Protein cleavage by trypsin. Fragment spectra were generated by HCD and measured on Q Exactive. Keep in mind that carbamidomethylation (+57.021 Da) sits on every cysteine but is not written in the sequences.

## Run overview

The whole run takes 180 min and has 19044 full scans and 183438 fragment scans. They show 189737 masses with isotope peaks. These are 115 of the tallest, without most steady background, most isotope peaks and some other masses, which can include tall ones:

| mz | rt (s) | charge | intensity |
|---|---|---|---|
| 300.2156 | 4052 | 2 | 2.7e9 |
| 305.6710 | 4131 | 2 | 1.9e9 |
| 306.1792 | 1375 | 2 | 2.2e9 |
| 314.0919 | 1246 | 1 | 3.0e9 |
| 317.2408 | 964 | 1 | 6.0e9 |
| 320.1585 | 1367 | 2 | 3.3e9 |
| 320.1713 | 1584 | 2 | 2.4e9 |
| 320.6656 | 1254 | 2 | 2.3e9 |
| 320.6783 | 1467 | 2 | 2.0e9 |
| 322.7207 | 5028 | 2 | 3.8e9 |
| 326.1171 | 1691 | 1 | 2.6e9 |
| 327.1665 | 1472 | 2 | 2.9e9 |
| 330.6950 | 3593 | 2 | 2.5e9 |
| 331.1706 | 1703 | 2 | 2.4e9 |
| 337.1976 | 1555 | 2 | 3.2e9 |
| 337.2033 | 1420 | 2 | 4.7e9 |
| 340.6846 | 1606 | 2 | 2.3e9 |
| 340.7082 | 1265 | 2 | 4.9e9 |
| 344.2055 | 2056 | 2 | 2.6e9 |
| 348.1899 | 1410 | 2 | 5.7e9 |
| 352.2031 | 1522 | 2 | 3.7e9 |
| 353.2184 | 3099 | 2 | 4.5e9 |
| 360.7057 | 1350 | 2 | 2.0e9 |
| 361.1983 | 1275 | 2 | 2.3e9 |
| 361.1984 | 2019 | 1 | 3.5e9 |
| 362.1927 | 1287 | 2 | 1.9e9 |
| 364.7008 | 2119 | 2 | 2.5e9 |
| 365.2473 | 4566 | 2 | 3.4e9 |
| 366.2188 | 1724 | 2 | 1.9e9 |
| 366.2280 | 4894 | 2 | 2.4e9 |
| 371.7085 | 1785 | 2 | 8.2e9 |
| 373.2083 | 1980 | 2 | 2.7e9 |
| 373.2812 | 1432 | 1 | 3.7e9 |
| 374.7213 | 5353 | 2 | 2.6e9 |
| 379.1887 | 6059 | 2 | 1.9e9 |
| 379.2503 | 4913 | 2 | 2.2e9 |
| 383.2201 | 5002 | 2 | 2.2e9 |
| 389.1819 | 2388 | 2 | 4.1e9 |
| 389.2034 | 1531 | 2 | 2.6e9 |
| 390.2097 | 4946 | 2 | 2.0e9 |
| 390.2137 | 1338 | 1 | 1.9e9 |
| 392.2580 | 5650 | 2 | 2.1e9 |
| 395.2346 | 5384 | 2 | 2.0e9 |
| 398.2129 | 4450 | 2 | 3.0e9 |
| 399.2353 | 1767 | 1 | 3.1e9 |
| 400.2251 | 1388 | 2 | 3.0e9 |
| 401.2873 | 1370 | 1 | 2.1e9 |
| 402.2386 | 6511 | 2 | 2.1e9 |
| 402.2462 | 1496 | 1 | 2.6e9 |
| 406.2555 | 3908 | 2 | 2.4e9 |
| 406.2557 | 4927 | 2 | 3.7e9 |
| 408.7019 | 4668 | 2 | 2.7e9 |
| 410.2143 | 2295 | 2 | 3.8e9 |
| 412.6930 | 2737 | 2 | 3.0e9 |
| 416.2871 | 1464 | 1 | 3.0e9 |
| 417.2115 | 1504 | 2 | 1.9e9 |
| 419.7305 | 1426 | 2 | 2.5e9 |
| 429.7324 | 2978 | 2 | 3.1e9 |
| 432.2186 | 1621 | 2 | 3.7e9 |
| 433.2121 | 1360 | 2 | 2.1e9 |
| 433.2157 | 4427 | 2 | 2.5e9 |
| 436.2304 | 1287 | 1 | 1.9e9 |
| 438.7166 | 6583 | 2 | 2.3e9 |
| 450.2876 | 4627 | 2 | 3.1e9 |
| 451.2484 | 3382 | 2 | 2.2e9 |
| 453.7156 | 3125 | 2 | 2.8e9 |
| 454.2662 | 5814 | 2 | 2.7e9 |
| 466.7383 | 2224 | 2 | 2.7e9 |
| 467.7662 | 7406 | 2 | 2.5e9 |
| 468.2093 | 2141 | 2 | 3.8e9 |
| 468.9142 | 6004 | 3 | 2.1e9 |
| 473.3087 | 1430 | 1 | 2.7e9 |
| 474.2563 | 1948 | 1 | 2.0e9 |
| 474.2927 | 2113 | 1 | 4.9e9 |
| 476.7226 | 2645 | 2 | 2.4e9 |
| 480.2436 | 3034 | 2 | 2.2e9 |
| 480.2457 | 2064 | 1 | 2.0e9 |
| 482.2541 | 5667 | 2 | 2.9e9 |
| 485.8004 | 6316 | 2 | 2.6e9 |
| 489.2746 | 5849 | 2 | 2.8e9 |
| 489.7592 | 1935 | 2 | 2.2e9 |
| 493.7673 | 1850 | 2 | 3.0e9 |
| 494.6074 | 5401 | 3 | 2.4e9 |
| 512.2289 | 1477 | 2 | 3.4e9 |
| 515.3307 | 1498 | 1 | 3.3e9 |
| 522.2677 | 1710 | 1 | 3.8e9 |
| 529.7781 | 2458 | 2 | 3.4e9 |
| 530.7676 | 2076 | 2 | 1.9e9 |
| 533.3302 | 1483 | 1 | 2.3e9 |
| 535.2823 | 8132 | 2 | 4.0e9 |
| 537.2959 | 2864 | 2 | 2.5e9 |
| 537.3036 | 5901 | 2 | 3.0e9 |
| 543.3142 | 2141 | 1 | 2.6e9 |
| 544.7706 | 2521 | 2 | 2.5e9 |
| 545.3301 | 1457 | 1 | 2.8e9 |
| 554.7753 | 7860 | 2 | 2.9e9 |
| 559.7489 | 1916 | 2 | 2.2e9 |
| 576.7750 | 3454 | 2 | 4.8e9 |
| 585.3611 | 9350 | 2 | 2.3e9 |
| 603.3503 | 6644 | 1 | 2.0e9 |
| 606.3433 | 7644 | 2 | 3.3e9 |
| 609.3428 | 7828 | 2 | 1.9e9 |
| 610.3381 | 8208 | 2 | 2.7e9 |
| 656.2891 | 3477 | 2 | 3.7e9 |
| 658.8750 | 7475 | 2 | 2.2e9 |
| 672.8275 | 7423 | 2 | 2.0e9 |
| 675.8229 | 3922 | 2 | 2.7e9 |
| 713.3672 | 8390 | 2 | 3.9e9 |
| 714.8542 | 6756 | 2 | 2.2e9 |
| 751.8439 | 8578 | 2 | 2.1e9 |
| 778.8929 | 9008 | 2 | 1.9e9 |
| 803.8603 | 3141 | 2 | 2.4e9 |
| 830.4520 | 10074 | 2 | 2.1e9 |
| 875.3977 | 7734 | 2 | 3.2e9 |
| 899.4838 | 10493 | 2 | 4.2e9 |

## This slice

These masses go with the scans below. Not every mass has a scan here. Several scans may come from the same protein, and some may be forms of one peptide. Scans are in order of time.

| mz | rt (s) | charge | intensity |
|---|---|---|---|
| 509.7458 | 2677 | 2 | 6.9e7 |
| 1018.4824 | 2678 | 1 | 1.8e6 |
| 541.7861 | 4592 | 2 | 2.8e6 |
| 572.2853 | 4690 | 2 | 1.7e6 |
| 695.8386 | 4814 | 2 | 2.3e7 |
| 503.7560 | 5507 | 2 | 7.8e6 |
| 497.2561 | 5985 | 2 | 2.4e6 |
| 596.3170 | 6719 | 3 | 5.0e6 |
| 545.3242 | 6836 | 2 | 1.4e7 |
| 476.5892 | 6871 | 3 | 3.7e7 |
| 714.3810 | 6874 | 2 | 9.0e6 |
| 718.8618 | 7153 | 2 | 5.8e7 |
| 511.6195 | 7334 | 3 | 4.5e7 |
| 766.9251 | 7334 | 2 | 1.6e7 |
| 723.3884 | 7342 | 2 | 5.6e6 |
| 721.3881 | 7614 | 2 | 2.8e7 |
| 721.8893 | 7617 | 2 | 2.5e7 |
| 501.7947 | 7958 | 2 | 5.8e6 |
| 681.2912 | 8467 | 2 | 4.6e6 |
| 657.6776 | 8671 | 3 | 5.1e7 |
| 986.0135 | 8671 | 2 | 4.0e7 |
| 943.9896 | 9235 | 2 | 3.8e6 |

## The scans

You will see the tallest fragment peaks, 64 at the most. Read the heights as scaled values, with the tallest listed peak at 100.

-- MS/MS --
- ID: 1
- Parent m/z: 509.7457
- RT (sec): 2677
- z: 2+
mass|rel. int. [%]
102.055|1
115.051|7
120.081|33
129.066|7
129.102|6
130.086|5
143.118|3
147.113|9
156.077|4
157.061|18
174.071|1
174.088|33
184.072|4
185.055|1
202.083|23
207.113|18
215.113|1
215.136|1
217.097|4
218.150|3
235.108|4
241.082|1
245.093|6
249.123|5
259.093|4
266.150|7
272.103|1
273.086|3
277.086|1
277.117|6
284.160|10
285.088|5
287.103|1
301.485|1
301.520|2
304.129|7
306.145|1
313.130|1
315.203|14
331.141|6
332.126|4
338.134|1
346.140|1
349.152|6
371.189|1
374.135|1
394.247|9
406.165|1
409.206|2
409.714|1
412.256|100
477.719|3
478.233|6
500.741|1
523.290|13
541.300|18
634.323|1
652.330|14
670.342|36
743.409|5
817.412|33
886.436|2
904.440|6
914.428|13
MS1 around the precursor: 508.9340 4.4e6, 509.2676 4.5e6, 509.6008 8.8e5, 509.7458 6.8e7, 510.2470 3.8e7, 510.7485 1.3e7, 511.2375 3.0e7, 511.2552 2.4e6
Peptide candidates: {"NSFEEPPAK": "99%"}
Protein: Epidermal growth factor receptor pathway substrate 15 (EPS15, A0A8V0ZYI9)
Fragment annotation: 412.26: y4; 670.34: y6; 174.09: a2; 817.41: y7; 120.08: imm. F; 202.08: b2; 207.11: int. SF-CO; 541.30: y5; 652.33: y6-H2O; 315.20: y3; 523.29: y5-H2O; 147.11: y1; 394.25: y4-H2O; 266.15: int. PPA; 349.15: b3; 904.44: y8; 331.14: b3-H2O; 277.12: int. FE; 129.10: y1-H2O; 130.09: y1-NH3; 249.12: int. FE-CO; 184.07: b2-H2O; 332.13: b3-NH3; 235.11: int. SF; 259.09: int. EE; 217.10: int. SF-H2O; 218.15: y2; 409.21: y7++; 886.44: y8-H2O; 241.08: int. EE-H2O; 185.06: b2-NH3; 102.06: imm. E; 500.74: parent-H2O++

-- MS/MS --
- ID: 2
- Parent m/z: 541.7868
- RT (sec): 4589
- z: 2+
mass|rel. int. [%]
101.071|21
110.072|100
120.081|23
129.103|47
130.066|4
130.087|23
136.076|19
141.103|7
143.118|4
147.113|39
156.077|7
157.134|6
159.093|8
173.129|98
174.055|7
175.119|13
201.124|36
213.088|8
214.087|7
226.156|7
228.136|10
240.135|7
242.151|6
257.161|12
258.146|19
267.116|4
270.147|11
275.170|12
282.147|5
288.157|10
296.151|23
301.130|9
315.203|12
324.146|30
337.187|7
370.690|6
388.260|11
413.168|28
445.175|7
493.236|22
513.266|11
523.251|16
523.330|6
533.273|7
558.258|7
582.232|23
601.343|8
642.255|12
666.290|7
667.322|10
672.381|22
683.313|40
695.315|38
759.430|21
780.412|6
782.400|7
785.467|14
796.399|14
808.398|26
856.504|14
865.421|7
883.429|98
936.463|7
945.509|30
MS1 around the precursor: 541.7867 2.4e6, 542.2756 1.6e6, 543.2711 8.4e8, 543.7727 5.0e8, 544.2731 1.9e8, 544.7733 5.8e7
Peptide candidates: {"HWEEILQK": "99%"}
Protein: Dynamin-like GTPase OPA1, mitochondrial (OPA1, Q5F499)
Fragment annotation: 110.07: imm. H; 129.10: y1-H2O; 147.11: y1; 695.32: b5; 945.51: y7; 324.15: b2; 808.40: b6; 130.09: y1-NH3; 582.23: b4; 296.15: a2; 101.07: imm. Q; 759.43: y6; 258.15: y2-NH3; 257.16: y2-H2O; 275.17: y2; 388.26: y3; 667.32: a5; 159.09: imm. W; 558.26: int. WEEI; 445.18: int. WEE; 936.46: b7; 533.27: parent-NH3++

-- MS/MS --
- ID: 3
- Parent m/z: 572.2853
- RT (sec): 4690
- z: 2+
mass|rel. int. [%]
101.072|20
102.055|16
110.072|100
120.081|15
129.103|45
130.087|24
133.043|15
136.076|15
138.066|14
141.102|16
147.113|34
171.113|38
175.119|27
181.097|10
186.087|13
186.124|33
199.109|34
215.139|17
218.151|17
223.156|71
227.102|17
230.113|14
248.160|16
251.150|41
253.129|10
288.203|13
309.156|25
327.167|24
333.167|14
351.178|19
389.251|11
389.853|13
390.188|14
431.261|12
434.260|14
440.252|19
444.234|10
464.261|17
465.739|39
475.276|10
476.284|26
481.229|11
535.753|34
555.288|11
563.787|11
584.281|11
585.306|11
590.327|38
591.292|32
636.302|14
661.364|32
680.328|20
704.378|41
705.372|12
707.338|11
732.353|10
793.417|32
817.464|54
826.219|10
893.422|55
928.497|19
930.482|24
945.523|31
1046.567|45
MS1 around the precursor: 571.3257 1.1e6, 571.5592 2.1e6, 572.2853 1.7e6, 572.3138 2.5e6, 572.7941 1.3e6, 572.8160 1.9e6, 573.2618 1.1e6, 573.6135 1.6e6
Peptide candidates: {"HIWALCDTK": "99%"}
Protein: Epidermal growth factor receptor pathway substrate 15 (EPS15, A0A8V0ZYI9)
Fragment annotation: 110.07: imm. H; 223.16: a2; 893.42: y7; 129.10: y1-H2O; 251.15: b2; 147.11: y1; 130.09: y1-NH3; 248.16: y2; 133.04: imm. C(cam); 636.30: y5; 707.34: y6

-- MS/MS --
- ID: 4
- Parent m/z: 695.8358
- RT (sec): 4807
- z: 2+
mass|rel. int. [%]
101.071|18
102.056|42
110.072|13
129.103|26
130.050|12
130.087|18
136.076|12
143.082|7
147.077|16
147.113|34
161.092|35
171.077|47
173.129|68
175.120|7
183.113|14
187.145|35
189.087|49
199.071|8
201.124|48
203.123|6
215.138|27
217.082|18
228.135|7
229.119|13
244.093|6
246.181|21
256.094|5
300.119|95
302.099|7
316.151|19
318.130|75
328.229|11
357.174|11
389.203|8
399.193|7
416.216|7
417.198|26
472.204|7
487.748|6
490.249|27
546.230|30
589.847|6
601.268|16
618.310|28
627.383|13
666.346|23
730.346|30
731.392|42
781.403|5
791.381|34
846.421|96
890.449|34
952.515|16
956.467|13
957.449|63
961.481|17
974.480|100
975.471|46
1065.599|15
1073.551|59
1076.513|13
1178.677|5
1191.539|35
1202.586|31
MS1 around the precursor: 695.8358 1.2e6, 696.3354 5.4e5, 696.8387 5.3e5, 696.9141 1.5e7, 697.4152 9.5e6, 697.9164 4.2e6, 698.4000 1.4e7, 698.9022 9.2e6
Peptide candidates: {"TSEVQDLQDEVK": "99%"}
Protein: Epidermal growth factor receptor pathway substrate 15 (EPS15, A0A8V0ZYI9)
Fragment annotation: 974.48: y8; 846.42: y7; 300.12: b3-H2O; 318.13: b3; 957.45: y8-NH3; 1073.55: y9; 189.09: b2; 201.12: int. EV-CO; 171.08: b2-H2O; 102.06: imm. E; 731.39: y6; 161.09: a2; 147.11: y1; 1202.59: y10; 618.31: y5; 490.25: y4; 129.10: y1-H2O; 417.20: b4; 246.18: y2; 316.15: int. SEV; 101.07: imm. Q; 217.08: int. SE; 130.09: y1-NH3; 229.12: int. EV; 956.47: y8-H2O; 357.17: int. EVQ; 199.07: int. SE-H2O; 389.20: a4; 228.14: int. VQ; 399.19: b4-H2O; 472.20: int. EVQD; 487.75: y8++; 244.09: int. QD

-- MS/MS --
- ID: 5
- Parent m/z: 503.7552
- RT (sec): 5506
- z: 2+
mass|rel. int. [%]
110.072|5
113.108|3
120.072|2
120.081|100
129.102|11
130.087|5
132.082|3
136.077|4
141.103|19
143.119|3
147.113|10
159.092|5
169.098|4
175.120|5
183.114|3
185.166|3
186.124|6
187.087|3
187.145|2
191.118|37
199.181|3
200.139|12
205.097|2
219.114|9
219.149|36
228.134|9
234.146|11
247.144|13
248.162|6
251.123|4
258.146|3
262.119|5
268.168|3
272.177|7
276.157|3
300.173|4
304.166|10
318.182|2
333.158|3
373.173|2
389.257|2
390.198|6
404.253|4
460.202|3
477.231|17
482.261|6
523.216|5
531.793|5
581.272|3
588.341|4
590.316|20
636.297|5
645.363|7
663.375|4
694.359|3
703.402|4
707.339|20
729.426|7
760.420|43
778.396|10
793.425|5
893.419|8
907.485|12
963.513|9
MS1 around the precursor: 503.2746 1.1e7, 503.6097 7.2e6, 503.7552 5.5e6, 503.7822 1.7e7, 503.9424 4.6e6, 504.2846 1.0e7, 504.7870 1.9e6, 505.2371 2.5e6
Compared with scan 3, this peptide measures about 137.06 Da lighter. Recurring here: that scan's y1, y2, y5, y6 and y7.
Peptide candidates: {"IWALCDTK": "90%"}
Protein: Epidermal growth factor receptor pathway substrate 15 (EPS15, A0A8V0ZYI9)
Fragment annotation: 707.34: y6; 129.10: y1-H2O; 147.11: y1; 893.42: y7; 272.18: a2; 248.16: y2; 159.09: imm. W; 130.09: y1-NH3; 636.30: y5; 523.22: y4; 300.17: b2

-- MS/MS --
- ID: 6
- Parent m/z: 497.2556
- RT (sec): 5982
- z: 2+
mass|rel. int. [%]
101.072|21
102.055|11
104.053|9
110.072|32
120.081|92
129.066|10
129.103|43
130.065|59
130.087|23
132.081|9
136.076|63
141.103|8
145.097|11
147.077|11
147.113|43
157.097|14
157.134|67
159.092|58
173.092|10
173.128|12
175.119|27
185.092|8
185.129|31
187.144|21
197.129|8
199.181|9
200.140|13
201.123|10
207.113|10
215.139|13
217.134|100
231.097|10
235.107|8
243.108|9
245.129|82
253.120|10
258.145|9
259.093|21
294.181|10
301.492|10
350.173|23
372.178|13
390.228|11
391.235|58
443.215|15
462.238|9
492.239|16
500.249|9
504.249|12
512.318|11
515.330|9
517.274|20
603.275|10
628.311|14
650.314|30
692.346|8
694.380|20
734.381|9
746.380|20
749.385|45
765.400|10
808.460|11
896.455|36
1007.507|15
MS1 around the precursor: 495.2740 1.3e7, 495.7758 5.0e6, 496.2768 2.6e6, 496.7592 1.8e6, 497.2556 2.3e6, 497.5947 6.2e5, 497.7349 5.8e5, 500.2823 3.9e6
Peptide candidates: {"PFVGSDPFK": "99%"}
Protein: Epidermal growth factor receptor pathway substrate 15 (EPS15, A0A8V0ZYI9)
Fragment annotation: 217.13: a2; 120.08: imm. F; 245.13: b2; 391.24: y3; 749.39: y7; 129.10: y1-H2O; 147.11: y1; 896.46: y8; 650.31: y6; 130.09: y1-NH3; 294.18: y2; 603.28: b6

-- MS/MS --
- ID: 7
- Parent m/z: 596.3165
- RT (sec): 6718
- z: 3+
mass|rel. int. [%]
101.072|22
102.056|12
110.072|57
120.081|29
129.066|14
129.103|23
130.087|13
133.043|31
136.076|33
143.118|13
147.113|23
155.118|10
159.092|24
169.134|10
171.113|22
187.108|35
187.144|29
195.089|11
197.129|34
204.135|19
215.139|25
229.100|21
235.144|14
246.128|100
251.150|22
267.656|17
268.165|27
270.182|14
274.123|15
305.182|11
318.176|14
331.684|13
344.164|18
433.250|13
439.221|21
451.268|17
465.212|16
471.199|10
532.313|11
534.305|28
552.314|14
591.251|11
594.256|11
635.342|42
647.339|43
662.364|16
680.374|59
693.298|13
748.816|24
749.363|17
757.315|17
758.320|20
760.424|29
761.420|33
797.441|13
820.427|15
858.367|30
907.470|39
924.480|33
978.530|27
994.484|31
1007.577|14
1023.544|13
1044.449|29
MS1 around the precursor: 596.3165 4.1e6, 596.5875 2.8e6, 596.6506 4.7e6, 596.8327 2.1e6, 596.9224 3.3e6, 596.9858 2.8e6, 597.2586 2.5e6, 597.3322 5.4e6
Peptide candidates: {"HLSLTQLSSANPVYEK": "99%"}
Protein: Epidermal growth factor receptor pathway substrate 15 (EPS15, A0A8V0ZYI9)
Fragment annotation: 680.37: b6; 110.07: imm. H; 635.34: y5; 136.08: imm. Y; 994.48: y9; 534.31: b5-H2O; 129.10: y1-H2O; 147.11: y1; 101.07: imm. Q; 251.15: b2; 439.22: y3; 451.27: b4; 267.66: b5-H2O++; 662.36: b6-H2O; 820.43: y7; 318.18: y5++; 552.31: b5; 331.68: b6-H2O++; 130.09: y1-NH3; 102.06: imm. E

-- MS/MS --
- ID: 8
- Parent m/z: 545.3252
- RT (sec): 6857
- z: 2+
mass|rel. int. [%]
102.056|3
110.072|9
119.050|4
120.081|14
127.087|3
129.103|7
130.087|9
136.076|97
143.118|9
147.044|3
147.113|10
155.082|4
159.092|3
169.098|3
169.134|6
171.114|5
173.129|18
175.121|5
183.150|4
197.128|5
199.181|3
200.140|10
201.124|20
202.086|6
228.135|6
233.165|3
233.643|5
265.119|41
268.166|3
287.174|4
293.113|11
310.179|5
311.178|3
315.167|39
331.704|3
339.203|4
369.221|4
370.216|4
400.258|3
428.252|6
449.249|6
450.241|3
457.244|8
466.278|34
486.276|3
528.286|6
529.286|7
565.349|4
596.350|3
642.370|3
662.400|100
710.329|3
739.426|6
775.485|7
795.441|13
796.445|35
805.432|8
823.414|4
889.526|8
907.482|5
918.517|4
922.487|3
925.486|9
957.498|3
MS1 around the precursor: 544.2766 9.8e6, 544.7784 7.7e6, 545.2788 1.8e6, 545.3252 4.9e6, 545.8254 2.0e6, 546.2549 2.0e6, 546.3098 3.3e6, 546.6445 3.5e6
Peptide candidates: {"SLNLPVPPPR": "99%"}
Protein: Epidermal growth factor receptor pathway substrate 15 (EPS15, A0A8V0ZYI9)
Fragment annotation: 662.40: y6; 315.17: b3; 466.28: y4; 201.12: b2; 173.13: a2; 889.53: y8; 775.49: y7; 449.25: y4-NH3; 428.25: b4; 175.12: y1; 369.22: y3; 565.35: y5; 287.17: a3; 331.70: y6++; 400.26: a4

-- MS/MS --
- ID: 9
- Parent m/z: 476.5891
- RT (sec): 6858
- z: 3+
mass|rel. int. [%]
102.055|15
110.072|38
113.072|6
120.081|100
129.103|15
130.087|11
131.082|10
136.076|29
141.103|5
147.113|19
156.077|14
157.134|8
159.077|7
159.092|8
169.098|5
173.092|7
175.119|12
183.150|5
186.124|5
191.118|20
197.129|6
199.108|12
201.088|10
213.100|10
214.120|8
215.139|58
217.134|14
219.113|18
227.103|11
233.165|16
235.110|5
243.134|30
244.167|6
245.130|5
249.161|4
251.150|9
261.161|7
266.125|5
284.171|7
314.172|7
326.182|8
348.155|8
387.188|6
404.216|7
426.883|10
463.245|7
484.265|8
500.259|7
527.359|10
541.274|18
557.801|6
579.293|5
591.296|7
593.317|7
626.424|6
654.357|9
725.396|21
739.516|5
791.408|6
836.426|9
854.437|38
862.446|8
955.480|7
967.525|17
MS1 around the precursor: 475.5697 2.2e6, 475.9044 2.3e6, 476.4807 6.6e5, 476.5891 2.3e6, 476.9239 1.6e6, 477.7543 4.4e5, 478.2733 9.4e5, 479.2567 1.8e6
Peptide candidates: {"LEAFIEALHQEK": "99%"}
Protein: Dynamin-like GTPase OPA1, mitochondrial (OPA1, Q5F499)
Fragment annotation: 120.08: imm. F; 215.14: a2; 854.44: y7; 110.07: imm. H; 243.13: b2; 725.40: y6; 191.12: int. AF-CO; 147.11: y1; 219.11: int. AF; 541.27: y4; 967.53: y8; 233.17: int. FI-CO; 102.06: imm. E; 129.10: y1-H2O; 130.09: y1-NH3; 201.09: int. EA; 251.15: int. LH; 654.36: y5; 836.43: y7-H2O; 484.27: y8++; 348.16: int. EAF; 593.32: y10++; 404.22: y3; 261.16: int. FI; 314.17: b3; 173.09: int. EA-CO; 387.19: y3-NH3; 557.80: y9++; 266.13: int. HQ

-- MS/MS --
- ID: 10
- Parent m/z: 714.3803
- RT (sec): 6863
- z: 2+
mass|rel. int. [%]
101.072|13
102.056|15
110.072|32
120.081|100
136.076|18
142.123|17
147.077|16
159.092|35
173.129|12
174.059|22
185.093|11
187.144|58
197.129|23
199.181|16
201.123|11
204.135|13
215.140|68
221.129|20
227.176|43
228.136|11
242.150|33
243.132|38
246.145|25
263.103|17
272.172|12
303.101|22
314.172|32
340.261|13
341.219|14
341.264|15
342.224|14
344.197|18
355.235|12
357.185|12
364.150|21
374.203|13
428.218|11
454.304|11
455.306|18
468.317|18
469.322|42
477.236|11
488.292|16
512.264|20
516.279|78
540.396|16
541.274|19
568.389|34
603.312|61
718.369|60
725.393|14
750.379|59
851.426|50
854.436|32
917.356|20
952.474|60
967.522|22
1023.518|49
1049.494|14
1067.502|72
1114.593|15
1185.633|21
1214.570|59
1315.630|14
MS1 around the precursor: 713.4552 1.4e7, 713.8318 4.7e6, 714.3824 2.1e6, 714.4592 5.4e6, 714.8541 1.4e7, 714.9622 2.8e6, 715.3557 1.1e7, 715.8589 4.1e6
The same neutral mass as scan 9, in a different charge state and at about the same time. Shared peaks include scan 9's b2, b3, y4, y6, y7 and y8.
Peptide candidates: {"LEAFIEALHQEK": "99%"}
Protein: Dynamin-like GTPase OPA1, mitochondrial (OPA1, Q5F499)
Fragment annotation: 120.08: imm. F; 215.14: a2; 243.13: b2; 110.07: imm. H; 314.17: b3; 854.44: y7; 967.52: y8; 1185.63: y10; 541.27: y4; 1114.59: y9; 102.06: imm. E; 725.39: y6; 101.07: imm. Q
Likely interfering peptide: LTFDTTFSPNTGK, charge 2, m/z 714.85; its peaks: 204.14: y2; 477.24: b4; 516.28: y5; 603.31: y6; 750.38: y7; 851.43: y8; 952.47: y9; 1067.50: y10; 1214.57: y11

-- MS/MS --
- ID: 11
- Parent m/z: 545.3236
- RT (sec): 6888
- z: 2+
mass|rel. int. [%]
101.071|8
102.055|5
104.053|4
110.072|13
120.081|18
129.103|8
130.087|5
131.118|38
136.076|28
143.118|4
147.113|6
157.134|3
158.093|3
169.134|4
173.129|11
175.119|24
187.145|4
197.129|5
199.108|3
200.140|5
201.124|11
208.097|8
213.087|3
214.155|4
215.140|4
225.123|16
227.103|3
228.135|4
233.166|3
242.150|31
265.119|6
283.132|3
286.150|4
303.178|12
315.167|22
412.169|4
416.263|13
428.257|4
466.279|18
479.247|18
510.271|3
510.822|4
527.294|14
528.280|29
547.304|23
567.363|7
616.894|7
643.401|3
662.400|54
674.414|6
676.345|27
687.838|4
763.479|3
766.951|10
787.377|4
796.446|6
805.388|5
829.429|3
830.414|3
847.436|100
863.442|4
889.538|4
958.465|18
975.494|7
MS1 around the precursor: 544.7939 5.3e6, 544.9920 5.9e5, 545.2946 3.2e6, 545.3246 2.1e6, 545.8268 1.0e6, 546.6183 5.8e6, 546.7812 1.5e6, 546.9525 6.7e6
The same precursor as scan 8. Recurring here: scan 8's b2, b3, y1, y4 and y6.
Peptide candidates: {"SLNLPVPPPR": "98%"}
Protein: Epidermal growth factor receptor pathway substrate 15 (EPS15, A0A8V0ZYI9)
Fragment annotation: 662.40: y6; 175.12: y1; 315.17: b3; 466.28: y4; 201.12: b2; 173.13: a2; 158.09: y1-NH3

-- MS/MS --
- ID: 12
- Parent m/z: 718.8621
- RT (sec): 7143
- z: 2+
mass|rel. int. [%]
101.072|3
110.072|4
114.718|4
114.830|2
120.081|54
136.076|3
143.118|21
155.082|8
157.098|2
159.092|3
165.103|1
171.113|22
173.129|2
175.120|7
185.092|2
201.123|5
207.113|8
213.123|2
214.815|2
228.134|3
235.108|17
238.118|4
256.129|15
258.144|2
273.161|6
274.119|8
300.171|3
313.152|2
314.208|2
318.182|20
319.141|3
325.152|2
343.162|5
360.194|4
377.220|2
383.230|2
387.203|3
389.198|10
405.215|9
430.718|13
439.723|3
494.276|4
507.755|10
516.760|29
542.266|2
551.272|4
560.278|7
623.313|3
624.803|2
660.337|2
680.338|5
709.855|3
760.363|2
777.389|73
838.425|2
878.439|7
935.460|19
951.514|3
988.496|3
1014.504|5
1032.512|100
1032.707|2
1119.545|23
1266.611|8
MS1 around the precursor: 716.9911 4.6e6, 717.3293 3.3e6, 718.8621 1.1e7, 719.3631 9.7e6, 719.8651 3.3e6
Peptide candidates: {"GIFSPGTPGETAFR": "99%"}
Protein: a variant or close relative of Dynamin-like GTPase OPA1, mitochondrial (OPA1, Q5F499)
Fragment annotation: 1032.51: y10; 777.39: y7; 120.08: imm. F; 516.76: y10++; 1119.55: y11; 171.11: b2; 143.12: a2; 318.18: b3; 935.46: y9; 235.11: int. FS; 256.13: int. PGT; 430.72: y8-H2O++; 507.76: y10-H2O++; 389.20: y7++; 405.22: b4; 207.11: int. FS-CO; 1266.61: y12; 155.08: int. PG; 560.28: y11++; 175.12: y1; 878.44: y8; 343.16: int. SPGT; 1014.50: y10-H2O; 680.34: y6; 494.28: y4; 551.27: y11-H2O++; 238.12: int. PGT-H2O; 387.20: b4-H2O; 709.86: parent-H2O++; 439.72: y8++; 623.31: y5; 300.17: b3-H2O; 624.80: y12-H2O++; 185.09: int. SP; 377.22: a4; 660.34: b7; 760.36: y7-NH3; 313.15: int. GTPG; 157.10: int. SP-CO

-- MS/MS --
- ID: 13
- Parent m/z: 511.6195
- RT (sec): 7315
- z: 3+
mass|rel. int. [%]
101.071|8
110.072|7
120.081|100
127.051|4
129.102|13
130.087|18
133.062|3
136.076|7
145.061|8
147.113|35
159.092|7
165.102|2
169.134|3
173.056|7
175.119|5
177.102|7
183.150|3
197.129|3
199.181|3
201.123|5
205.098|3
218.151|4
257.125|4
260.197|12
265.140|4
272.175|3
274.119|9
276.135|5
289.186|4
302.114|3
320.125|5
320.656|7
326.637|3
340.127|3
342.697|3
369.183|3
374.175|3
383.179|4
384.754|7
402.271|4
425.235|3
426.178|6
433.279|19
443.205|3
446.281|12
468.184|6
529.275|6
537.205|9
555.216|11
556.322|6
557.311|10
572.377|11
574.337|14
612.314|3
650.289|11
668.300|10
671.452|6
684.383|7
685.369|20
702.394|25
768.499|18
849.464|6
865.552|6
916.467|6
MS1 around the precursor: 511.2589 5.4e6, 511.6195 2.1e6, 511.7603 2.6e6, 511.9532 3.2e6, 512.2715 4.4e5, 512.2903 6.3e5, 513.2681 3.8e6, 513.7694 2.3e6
Peptide candidates: {"DSHQSLPPVGILAAK": "99%"}
Protein: Epidermal growth factor receptor pathway substrate 15 (EPS15, A0A8V0ZYI9)
Fragment annotation: 147.11: y1; 433.28: y9++; 130.09: y1-NH3; 768.50: y8; 129.10: y1-H2O; 650.29: b6-H2O; 572.38: y6; 555.22: b5; 668.30: b6; 537.21: b5-H2O; 101.07: imm. Q; 110.07: imm. H; 384.75: y8++; 865.55: y9; 468.18: b4; 671.45: y7; 201.12: y2-NH3; 402.27: y4; 289.19: y3; 218.15: y2; 383.18: b7++; 340.13: b3; 374.18: b7-H2O++
Likely interfering peptide: DGFQQWLK, charge 2, m/z 511.26; its peaks: 173.06: b2; 260.20: y2; 320.13: b3; 574.34: y4; 702.39: y5; 849.46: y6

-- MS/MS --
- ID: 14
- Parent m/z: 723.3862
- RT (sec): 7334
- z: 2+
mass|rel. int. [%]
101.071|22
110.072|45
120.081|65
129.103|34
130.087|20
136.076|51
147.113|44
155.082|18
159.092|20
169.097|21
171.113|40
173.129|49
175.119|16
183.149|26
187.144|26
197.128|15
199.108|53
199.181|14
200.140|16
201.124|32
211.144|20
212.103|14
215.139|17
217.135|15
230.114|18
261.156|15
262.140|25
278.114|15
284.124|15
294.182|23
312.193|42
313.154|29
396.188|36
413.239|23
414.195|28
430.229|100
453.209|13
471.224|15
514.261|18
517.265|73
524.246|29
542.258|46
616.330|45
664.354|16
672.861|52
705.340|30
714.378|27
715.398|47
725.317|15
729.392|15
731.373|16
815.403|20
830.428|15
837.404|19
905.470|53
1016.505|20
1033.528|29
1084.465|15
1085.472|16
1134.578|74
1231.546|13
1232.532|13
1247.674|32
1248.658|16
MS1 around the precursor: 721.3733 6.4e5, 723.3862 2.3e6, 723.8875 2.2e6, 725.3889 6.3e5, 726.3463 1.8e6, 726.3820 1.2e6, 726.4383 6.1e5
Peptide candidates: {"TPLTQW(+3.99)VVSPADK": "90%"}
Protein: Epidermal growth factor receptor pathway substrate 15 (EPS15, A0A8V0ZYI9)
Fragment annotation: 430.23: y4; 1134.58: y10; 517.27: y5; 199.11: b2; 905.47: y8; 672.86: y12++; 715.40: y7; 616.33: y6; 147.11: y1; 312.19: b3; 171.11: a2; 129.10: y1-H2O; 1247.67: y11; 1033.53: y9; 714.38: parent-H2O++; 183.15: int. PL-CO; 187.14: int. LT-CO; 262.14: y2; 294.18: b3-H2O; 413.24: b4; 101.07: imm. Q; 169.10: int. PA; 211.14: int. PL; 159.09: imm. W; 130.09: y1-NH3; 1016.51: y9-NH3; 230.11: int. TQ; 215.14: int. LT; 664.35: y12-NH3++; 731.37: b6; 197.13: int. LT-H2O; 284.12: int. PAD; 729.39: int. PLTQW(+3.99)V; 212.10: int. TQ-H2O

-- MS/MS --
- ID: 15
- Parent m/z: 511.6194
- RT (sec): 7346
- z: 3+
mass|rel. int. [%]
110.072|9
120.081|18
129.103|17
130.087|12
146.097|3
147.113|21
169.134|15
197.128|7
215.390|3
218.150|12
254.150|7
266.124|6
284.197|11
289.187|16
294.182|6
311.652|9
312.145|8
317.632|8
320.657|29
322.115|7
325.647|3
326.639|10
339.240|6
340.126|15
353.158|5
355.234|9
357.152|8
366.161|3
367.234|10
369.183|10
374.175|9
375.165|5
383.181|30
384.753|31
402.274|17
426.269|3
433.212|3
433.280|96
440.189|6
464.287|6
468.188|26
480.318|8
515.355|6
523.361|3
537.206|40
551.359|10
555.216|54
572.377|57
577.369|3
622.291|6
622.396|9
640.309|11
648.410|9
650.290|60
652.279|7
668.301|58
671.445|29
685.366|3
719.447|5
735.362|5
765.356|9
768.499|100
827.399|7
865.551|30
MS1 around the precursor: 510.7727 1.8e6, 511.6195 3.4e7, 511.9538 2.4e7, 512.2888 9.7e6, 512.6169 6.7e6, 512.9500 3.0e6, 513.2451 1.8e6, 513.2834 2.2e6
Same precursor as scan 13. Recurring here: scan 13's y3, y4, y6, y7, y8, y8++, y9 and y9++.
Peptide candidates: {"DSHQSLPPVGILAAK": "99%"}
Protein: Epidermal growth factor receptor pathway substrate 15 (EPS15, A0A8V0ZYI9)
Fragment annotation: 768.50: y8; 433.28: y9++; 650.29: b6-H2O; 668.30: b6; 572.38: y6; 555.22: b5; 537.21: b5-H2O; 384.75: y8++; 865.55: y9; 383.18: b7++; 671.45: y7; 468.19: b4; 147.11: y1; 129.10: y1-H2O; 402.27: y4; 289.19: y3; 340.13: b3; 169.13: int. PV-CO; 218.15: y2; 130.09: y1-NH3; 284.20: int. GIL; 640.31: a6; 367.23: int. PVGI; 551.36: int. PVGILA; 110.07: imm. H; 765.36: b7; 355.23: int. GILA; 374.18: b7-H2O++; 480.32: int. PVGIL; 322.12: b3-H2O; 197.13: int. PV; 254.15: int. PVG; 266.12: int. HQ; 464.29: int. PPVGI; 440.19: a4; 515.36: y5; 294.18: int. PPV; 353.16: int. SHQ; 325.65: b6-H2O++; 685.37: b14-NH3++; 577.37: int. PPVGIL

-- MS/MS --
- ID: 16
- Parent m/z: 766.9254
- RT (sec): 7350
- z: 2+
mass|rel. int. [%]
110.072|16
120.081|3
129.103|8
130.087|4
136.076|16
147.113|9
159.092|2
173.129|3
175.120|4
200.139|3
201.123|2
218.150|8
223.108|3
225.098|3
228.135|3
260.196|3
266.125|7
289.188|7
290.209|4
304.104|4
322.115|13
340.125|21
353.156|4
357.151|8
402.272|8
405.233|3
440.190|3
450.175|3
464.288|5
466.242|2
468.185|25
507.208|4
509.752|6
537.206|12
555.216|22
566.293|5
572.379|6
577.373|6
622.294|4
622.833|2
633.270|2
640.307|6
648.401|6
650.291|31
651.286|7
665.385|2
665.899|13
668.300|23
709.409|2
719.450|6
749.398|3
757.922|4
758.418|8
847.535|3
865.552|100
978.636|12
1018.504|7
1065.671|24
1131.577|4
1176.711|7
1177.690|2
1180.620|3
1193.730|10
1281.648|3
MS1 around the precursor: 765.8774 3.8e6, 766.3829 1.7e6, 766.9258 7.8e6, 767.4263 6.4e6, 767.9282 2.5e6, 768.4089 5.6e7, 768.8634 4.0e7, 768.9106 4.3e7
Same neutral mass as scan 15, at another charge and at about the same time. Shared peaks include scan 15's b5, b6, y1, y2, y3, y4, y6 and y9.
Peptide candidates: {"DSHQSLPPVGILAAK": "99%"}
Protein: Epidermal growth factor receptor pathway substrate 15 (EPS15, A0A8V0ZYI9)
Fragment annotation: 865.55: y9; 650.29: b6-H2O; 468.19: b4; 1065.67: y11; 668.30: b6; 555.22: b5; 340.13: b3; 110.07: imm. H; 322.12: b3-H2O; 665.90: y13++; 537.21: b5-H2O; 978.64: y10; 1193.73: y12; 147.11: y1; 218.15: y2; 129.10: y1-H2O; 402.27: y4; 758.42: parent-NH3++; 1018.50: b10; 266.13: int. HQ; 1176.71: y12-NH3; 289.19: y3; 572.38: y6; 577.37: int. PPVGIL; 640.31: a6; 509.75: b10++; 566.29: b11++; 464.29: int. PPVGI; 757.92: parent-H2O++; 353.16: int. SHQ; 1131.58: b11; 130.09: y1-NH3; 440.19: a4; 225.10: int. SH; 200.14: y2-H2O; 450.18: b4-H2O; 466.24: int. HQSL; 709.41: y14++; 622.83: b12++; 201.12: y2-NH3

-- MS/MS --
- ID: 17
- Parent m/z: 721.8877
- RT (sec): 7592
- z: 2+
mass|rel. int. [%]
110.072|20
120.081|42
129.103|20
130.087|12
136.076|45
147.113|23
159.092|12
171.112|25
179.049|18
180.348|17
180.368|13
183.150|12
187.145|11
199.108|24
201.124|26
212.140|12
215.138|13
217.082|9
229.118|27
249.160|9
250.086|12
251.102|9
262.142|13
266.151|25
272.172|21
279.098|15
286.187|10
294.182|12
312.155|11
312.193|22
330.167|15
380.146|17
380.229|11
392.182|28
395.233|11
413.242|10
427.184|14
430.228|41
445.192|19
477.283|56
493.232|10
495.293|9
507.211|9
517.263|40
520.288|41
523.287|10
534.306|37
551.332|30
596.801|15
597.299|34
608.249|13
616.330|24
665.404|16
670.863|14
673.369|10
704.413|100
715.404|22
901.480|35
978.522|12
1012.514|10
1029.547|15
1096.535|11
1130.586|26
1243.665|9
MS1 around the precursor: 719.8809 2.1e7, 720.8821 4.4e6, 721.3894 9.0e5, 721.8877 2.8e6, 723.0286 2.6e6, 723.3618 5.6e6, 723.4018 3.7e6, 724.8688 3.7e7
Peptide candidates: {"TPLTQWVVSPADK as its M+1 isotope": "99%"}
Protein: Epidermal growth factor receptor pathway substrate 15 (EPS15, A0A8V0ZYI9)
Fragment annotation: 430.23: y4; 517.26: y5; 901.48: y8; 1130.59: y10; 171.11: a2; 199.11: b2; 616.33: y6; 147.11: y1; 312.19: b3; 715.40: y7; 129.10: y1-H2O; 1029.55: y9; 670.86: y12++; 262.14: y2; 159.09: imm. W; 294.18: b3-H2O; 130.09: y1-NH3; 395.23: b4-H2O; 1012.51: y9-NH3; 413.24: b4; 523.29: b5-H2O; 1243.67: y11

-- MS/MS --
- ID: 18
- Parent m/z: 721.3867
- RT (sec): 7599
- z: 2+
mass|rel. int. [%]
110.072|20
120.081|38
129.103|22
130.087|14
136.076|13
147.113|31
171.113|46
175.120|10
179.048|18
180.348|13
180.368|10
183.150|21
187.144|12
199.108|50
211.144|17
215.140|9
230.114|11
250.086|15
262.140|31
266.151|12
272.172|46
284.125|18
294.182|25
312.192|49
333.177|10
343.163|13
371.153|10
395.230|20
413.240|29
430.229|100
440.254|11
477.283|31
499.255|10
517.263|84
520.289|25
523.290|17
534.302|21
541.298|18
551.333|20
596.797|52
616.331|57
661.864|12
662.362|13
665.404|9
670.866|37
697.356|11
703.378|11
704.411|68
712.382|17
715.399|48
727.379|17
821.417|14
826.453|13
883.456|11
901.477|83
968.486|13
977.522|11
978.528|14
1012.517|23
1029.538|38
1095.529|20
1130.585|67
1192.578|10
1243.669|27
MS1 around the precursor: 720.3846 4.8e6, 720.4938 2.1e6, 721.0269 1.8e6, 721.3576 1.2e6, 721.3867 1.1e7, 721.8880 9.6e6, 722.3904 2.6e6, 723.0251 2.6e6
Compared with scan 14, this peptide measures about 4.00 Da lighter. Recurring here: scan 14's b3, b4, y1, y2, y4, y5, y6 and y7. Shifted by that mass: that scan's b6 to 727.38, y8 to 901.48, y9 to 1029.54, y10 to 1130.59, y11 to 1243.67.
Peptide candidates: {"TPLTQWVVSPADK": "99%"}
Protein: Epidermal growth factor receptor pathway substrate 15 (EPS15, A0A8V0ZYI9)
Fragment annotation: 430.23: y4; 517.26: y5; 901.48: y8; 1130.59: y10; 616.33: y6; 199.11: b2; 312.19: b3; 715.40: y7; 171.11: a2; 1029.54: y9; 670.87: y12++; 147.11: y1; 262.14: y2; 413.24: b4; 1243.67: y11; 294.18: b3-H2O; 1012.52: y9-NH3; 129.10: y1-H2O; 183.15: int. PL-CO; 395.23: b4-H2O; 284.13: int. PAD; 541.30: b5; 211.14: int. PL; 523.29: b5-H2O; 712.38: parent-H2O++; 727.38: b6; 130.09: y1-NH3; 826.45: b7; 662.36: y12-H2O++ isotope; 661.86: y12-H2O++; 187.14: int. LT-CO; 230.11: int. TQ; 371.15: int. SPAD; 499.26: y5-H2O; 333.18: y3; 215.14: int. LT

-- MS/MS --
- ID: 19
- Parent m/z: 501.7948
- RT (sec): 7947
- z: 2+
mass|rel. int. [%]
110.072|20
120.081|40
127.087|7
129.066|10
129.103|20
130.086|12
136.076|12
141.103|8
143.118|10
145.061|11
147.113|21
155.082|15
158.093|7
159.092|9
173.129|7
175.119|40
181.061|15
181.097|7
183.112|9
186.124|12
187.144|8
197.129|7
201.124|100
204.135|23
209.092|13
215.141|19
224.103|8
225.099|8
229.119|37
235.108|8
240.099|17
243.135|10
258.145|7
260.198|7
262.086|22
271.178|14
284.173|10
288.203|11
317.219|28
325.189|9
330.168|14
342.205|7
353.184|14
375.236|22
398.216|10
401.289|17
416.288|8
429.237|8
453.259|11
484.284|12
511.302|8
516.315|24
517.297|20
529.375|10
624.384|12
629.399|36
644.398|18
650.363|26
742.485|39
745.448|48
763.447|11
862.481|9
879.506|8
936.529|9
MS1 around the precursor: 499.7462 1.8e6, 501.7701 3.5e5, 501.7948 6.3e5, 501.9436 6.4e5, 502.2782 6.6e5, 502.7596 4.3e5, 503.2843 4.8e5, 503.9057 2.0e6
Peptide candidates: {"SGLTDLVLGK": "99%"}
Protein: Epidermal growth factor receptor pathway substrate 15 (EPS15, A0A8V0ZYI9)
Fragment annotation: 745.45: y7; 317.22: y3; 204.14: y2; 147.11: y1; 129.10: y1-H2O; 644.40: y6; 186.12: y2-H2O; 130.09: y1-NH3; 145.06: b2; 529.38: y5; 416.29: y4; 258.15: b3

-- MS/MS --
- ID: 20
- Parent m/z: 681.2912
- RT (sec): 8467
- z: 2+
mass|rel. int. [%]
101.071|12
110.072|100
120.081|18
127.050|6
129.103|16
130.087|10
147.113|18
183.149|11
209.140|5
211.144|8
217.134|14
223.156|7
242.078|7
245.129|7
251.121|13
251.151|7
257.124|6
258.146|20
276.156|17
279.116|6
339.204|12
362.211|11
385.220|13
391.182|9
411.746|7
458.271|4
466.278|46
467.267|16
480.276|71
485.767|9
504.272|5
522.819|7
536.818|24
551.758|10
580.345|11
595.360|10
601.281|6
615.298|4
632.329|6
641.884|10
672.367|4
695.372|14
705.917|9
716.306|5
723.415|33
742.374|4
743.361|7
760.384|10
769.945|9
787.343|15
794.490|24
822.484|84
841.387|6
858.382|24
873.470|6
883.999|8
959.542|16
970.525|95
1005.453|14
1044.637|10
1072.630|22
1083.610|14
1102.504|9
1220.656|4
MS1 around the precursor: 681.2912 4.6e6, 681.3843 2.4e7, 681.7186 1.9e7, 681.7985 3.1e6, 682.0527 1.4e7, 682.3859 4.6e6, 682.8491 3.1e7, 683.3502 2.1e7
Peptide candidates: {"GSDPFAADCFFK": "90%"}
Protein: Epidermal growth factor receptor pathway substrate 15 (EPS15, A0A8V0ZYI9)
Fragment annotation: 858.38: y7; 120.08: imm. F; 147.11: y1; 129.10: y1-H2O; 787.34: y6; 1005.45: y8; 130.09: y1-NH3; 551.76: y9++; 1102.50: y9; 242.08: b3-H2O; 601.28: y4; 127.05: b2-H2O; 716.31: y5

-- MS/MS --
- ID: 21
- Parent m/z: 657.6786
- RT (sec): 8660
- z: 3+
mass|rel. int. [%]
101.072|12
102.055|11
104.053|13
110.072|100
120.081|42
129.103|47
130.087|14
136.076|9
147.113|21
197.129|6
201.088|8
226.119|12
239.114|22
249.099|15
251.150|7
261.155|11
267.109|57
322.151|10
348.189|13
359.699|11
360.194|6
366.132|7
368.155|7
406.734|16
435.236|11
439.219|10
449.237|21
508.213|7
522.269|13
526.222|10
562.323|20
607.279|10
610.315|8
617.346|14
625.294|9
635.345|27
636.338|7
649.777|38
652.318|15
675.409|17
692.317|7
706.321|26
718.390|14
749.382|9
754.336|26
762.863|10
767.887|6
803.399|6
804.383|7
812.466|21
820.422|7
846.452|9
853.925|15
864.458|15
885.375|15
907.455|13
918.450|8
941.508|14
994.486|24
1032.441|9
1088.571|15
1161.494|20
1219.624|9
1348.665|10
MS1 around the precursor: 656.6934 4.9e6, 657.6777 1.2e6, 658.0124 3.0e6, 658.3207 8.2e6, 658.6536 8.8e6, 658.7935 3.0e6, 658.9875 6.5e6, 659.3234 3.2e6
Relative to scan 7, the neutral mass is about 184.09 Da heavier. Recurring here: that scan's y1, y3, y7 and y9. Shifted by that mass: scan 7's b2 to 435.24 (b4 here), b6 to 864.46 (b8 here).
Peptide candidates: {"(+42.01)-AAHLSLTQLSSANPVYEK": "99%"}
Protein: Epidermal growth factor receptor pathway substrate 15 (EPS15, A0A8V0ZYI9)
Fragment annotation: 110.07: imm. H; 129.10: y1-H2O; 994.49: y9; 147.11: y1; 864.46: b8; 718.39: b7-H2O; 617.35: b6-H2O; 130.09: y1-NH3; 907.46: y8; 522.27: b5; 101.07: imm. Q; 435.24: b4; 102.06: imm. E; 359.70: b7-H2O++; 439.22: y3; 322.15: b3; 749.38: y6; 846.45: b8-H2O; 136.08: imm. Y; 820.42: y7; 360.19: int. PVY; 803.40: y7-NH3
Likely interfering peptide: HETASVEMFEHLITSNK, charge 3, m/z 658.32; its peaks: 261.16: y2; 267.11: b2; 348.19: y3; 368.16: b3; 449.24: y4; 562.32: y5; 625.29: b6; 675.41: y6; 754.34: b7; 812.47: y7; 885.38: b8; 941.51: y8; 1032.44: b9; 1088.57: y9; 1161.49: b10; 1219.62: y10; 1348.67: y11

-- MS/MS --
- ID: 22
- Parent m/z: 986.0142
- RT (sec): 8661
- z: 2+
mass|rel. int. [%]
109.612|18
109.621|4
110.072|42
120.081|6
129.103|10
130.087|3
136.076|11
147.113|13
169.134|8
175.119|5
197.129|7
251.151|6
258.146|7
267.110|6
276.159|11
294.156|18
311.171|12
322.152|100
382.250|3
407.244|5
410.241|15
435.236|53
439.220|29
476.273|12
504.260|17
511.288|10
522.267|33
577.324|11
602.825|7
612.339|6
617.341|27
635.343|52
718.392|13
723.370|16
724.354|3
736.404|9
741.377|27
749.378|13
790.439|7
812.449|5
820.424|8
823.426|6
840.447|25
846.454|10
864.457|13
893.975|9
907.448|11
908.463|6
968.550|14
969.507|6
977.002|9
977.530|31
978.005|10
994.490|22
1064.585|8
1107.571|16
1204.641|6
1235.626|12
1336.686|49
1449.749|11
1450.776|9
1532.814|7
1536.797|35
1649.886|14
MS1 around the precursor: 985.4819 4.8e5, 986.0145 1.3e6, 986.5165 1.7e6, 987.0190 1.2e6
Same neutral mass as scan 21, in a different charge state and at about the same time. Recurring here: scan 21's b5, b8, y1, y3, y6, y7, y8 and y9.
Peptide candidates: {"(+42.01)-AAHLSLTQLSSANPVYEK": "99%"}
Protein: Epidermal growth factor receptor pathway substrate 15 (EPS15, A0A8V0ZYI9)
Fragment annotation: 322.15: b3; 435.24: b4; 635.34: b6; 1336.69: b13; 110.07: imm. H; 1536.80: y14; 522.27: b5; 977.53: b9; 439.22: y3; 617.34: b6-H2O; 994.49: y9; 294.16: a3; 504.26: b5-H2O; 1107.57: y10; 1649.89: y15; 864.46: b8; 749.38: y6; 718.39: b7-H2O; 147.11: y1; 311.17: int. NPV; 1235.63: y11; 1449.75: y13; 907.45: y8; 136.08: imm. Y; 276.16: y2; 846.45: b8-H2O; 129.10: y1-H2O; 977.00: parent-H2O++; 736.40: b7; 893.98: y16++; 169.13: int. PV-CO; 1064.59: b10; 820.42: y7; 258.15: y2-H2O; 602.83: b12-H2O++; 197.13: int. PV; 1532.81: b15; 251.15: int. HL; 1204.64: b12-H2O; 407.24: a4; 130.09: y1-NH3

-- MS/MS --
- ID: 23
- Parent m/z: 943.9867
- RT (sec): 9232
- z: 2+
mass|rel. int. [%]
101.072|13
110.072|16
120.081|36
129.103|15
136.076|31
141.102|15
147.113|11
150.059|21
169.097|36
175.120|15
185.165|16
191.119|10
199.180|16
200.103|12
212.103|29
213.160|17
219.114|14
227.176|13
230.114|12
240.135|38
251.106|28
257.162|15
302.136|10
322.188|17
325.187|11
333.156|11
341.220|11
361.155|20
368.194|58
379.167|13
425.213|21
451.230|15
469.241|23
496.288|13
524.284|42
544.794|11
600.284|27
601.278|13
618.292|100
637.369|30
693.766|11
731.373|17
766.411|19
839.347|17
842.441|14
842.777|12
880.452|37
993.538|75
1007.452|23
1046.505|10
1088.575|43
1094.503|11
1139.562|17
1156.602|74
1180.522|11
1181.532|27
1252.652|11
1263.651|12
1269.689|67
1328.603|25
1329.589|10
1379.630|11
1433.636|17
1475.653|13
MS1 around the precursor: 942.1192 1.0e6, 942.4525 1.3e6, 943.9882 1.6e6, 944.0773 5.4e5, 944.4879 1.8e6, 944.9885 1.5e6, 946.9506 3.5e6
Peptide candidates: {"VSTHVIENIYLPAAQTM": "99%"}
Protein: Dynamin-like GTPase OPA1, mitochondrial (OPA1, Q5F499)
Fragment annotation: 618.29: y6; 993.54: b9; 1156.60: b10; 1269.69: b11; 368.19: int. PAAQ; 524.28: b5; 240.14: int. PAA; 880.45: b8; 169.10: b2-H2O; 136.08: imm. Y; 637.37: b6; 212.10: int. QT-H2O; 251.11: y2; 600.28: y6-H2O; 469.24: int. PAAQT; 150.06: y1; 425.21: b4; 361.16: y3-H2O; 766.41: b7; 213.16: int. VI; 731.37: y7; 110.07: imm. H; 185.17: int. VI-CO; 496.29: a5; 101.07: imm. Q; 379.17: y3; 200.10: int. AQ; 230.11: int. QT; 1252.65: b11-NH3

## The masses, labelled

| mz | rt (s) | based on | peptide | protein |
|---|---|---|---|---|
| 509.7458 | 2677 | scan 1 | NSFEEPPAK | EPS15 |
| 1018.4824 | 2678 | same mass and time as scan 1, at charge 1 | NSFEEPPAK | EPS15 |
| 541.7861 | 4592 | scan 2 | HWEEILQK | OPA1 |
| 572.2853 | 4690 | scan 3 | HIWALCDTK | EPS15 |
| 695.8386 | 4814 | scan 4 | TSEVQDLQDEVK | EPS15 |
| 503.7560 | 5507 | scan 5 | IWALCDTK | EPS15 |
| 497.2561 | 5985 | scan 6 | PFVGSDPFK | EPS15 |
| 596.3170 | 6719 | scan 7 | HLSLTQLSSANPVYEK | EPS15 |
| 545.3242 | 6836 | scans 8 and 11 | SLNLPVPPPR | EPS15 |
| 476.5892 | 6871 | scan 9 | LEAFIEALHQEK | OPA1 |
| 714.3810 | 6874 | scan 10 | LEAFIEALHQEK | OPA1 |
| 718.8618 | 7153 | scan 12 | GIFSPGTPGETAFR | a variant or close relative of OPA1 |
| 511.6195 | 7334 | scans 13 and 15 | DSHQSLPPVGILAAK | EPS15 |
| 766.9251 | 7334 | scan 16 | DSHQSLPPVGILAAK | EPS15 |
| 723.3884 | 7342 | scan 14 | TPLTQW(+3.99)VVSPADK | EPS15 |
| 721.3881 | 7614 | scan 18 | TPLTQWVVSPADK | EPS15 |
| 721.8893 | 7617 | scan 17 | TPLTQWVVSPADK as its M+1 isotope | EPS15 |
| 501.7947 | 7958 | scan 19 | SGLTDLVLGK | EPS15 |
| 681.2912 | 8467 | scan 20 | GSDPFAADCFFK | EPS15 |
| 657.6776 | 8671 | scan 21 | (+42.01)-AAHLSLTQLSSANPVYEK | EPS15 |
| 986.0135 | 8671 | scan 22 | (+42.01)-AAHLSLTQLSSANPVYEK | EPS15 |
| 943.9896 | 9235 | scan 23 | VSTHVIENIYLPAAQTM | OPA1 |

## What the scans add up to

- Scans 1, 3, 4, 5, 6, 7, 8, 11, 13, 14, 15, 16, 17, 18, 19, 20, 21 and 22: 12 peptides of Epidermal growth factor receptor pathway substrate 15 (EPS15, A0A8V0ZYI9). These scans cover residues 2-19, 44-53, 91-100, 233-260, 299-307, 403-414, 648-656, 673-684 and 781-789 of its 937 residues.
- Scans 2, 9, 10, 12 and 23: 4 peptides of Dynamin-like GTPase OPA1, mitochondrial (OPA1, Q5F499) or of its close relatives.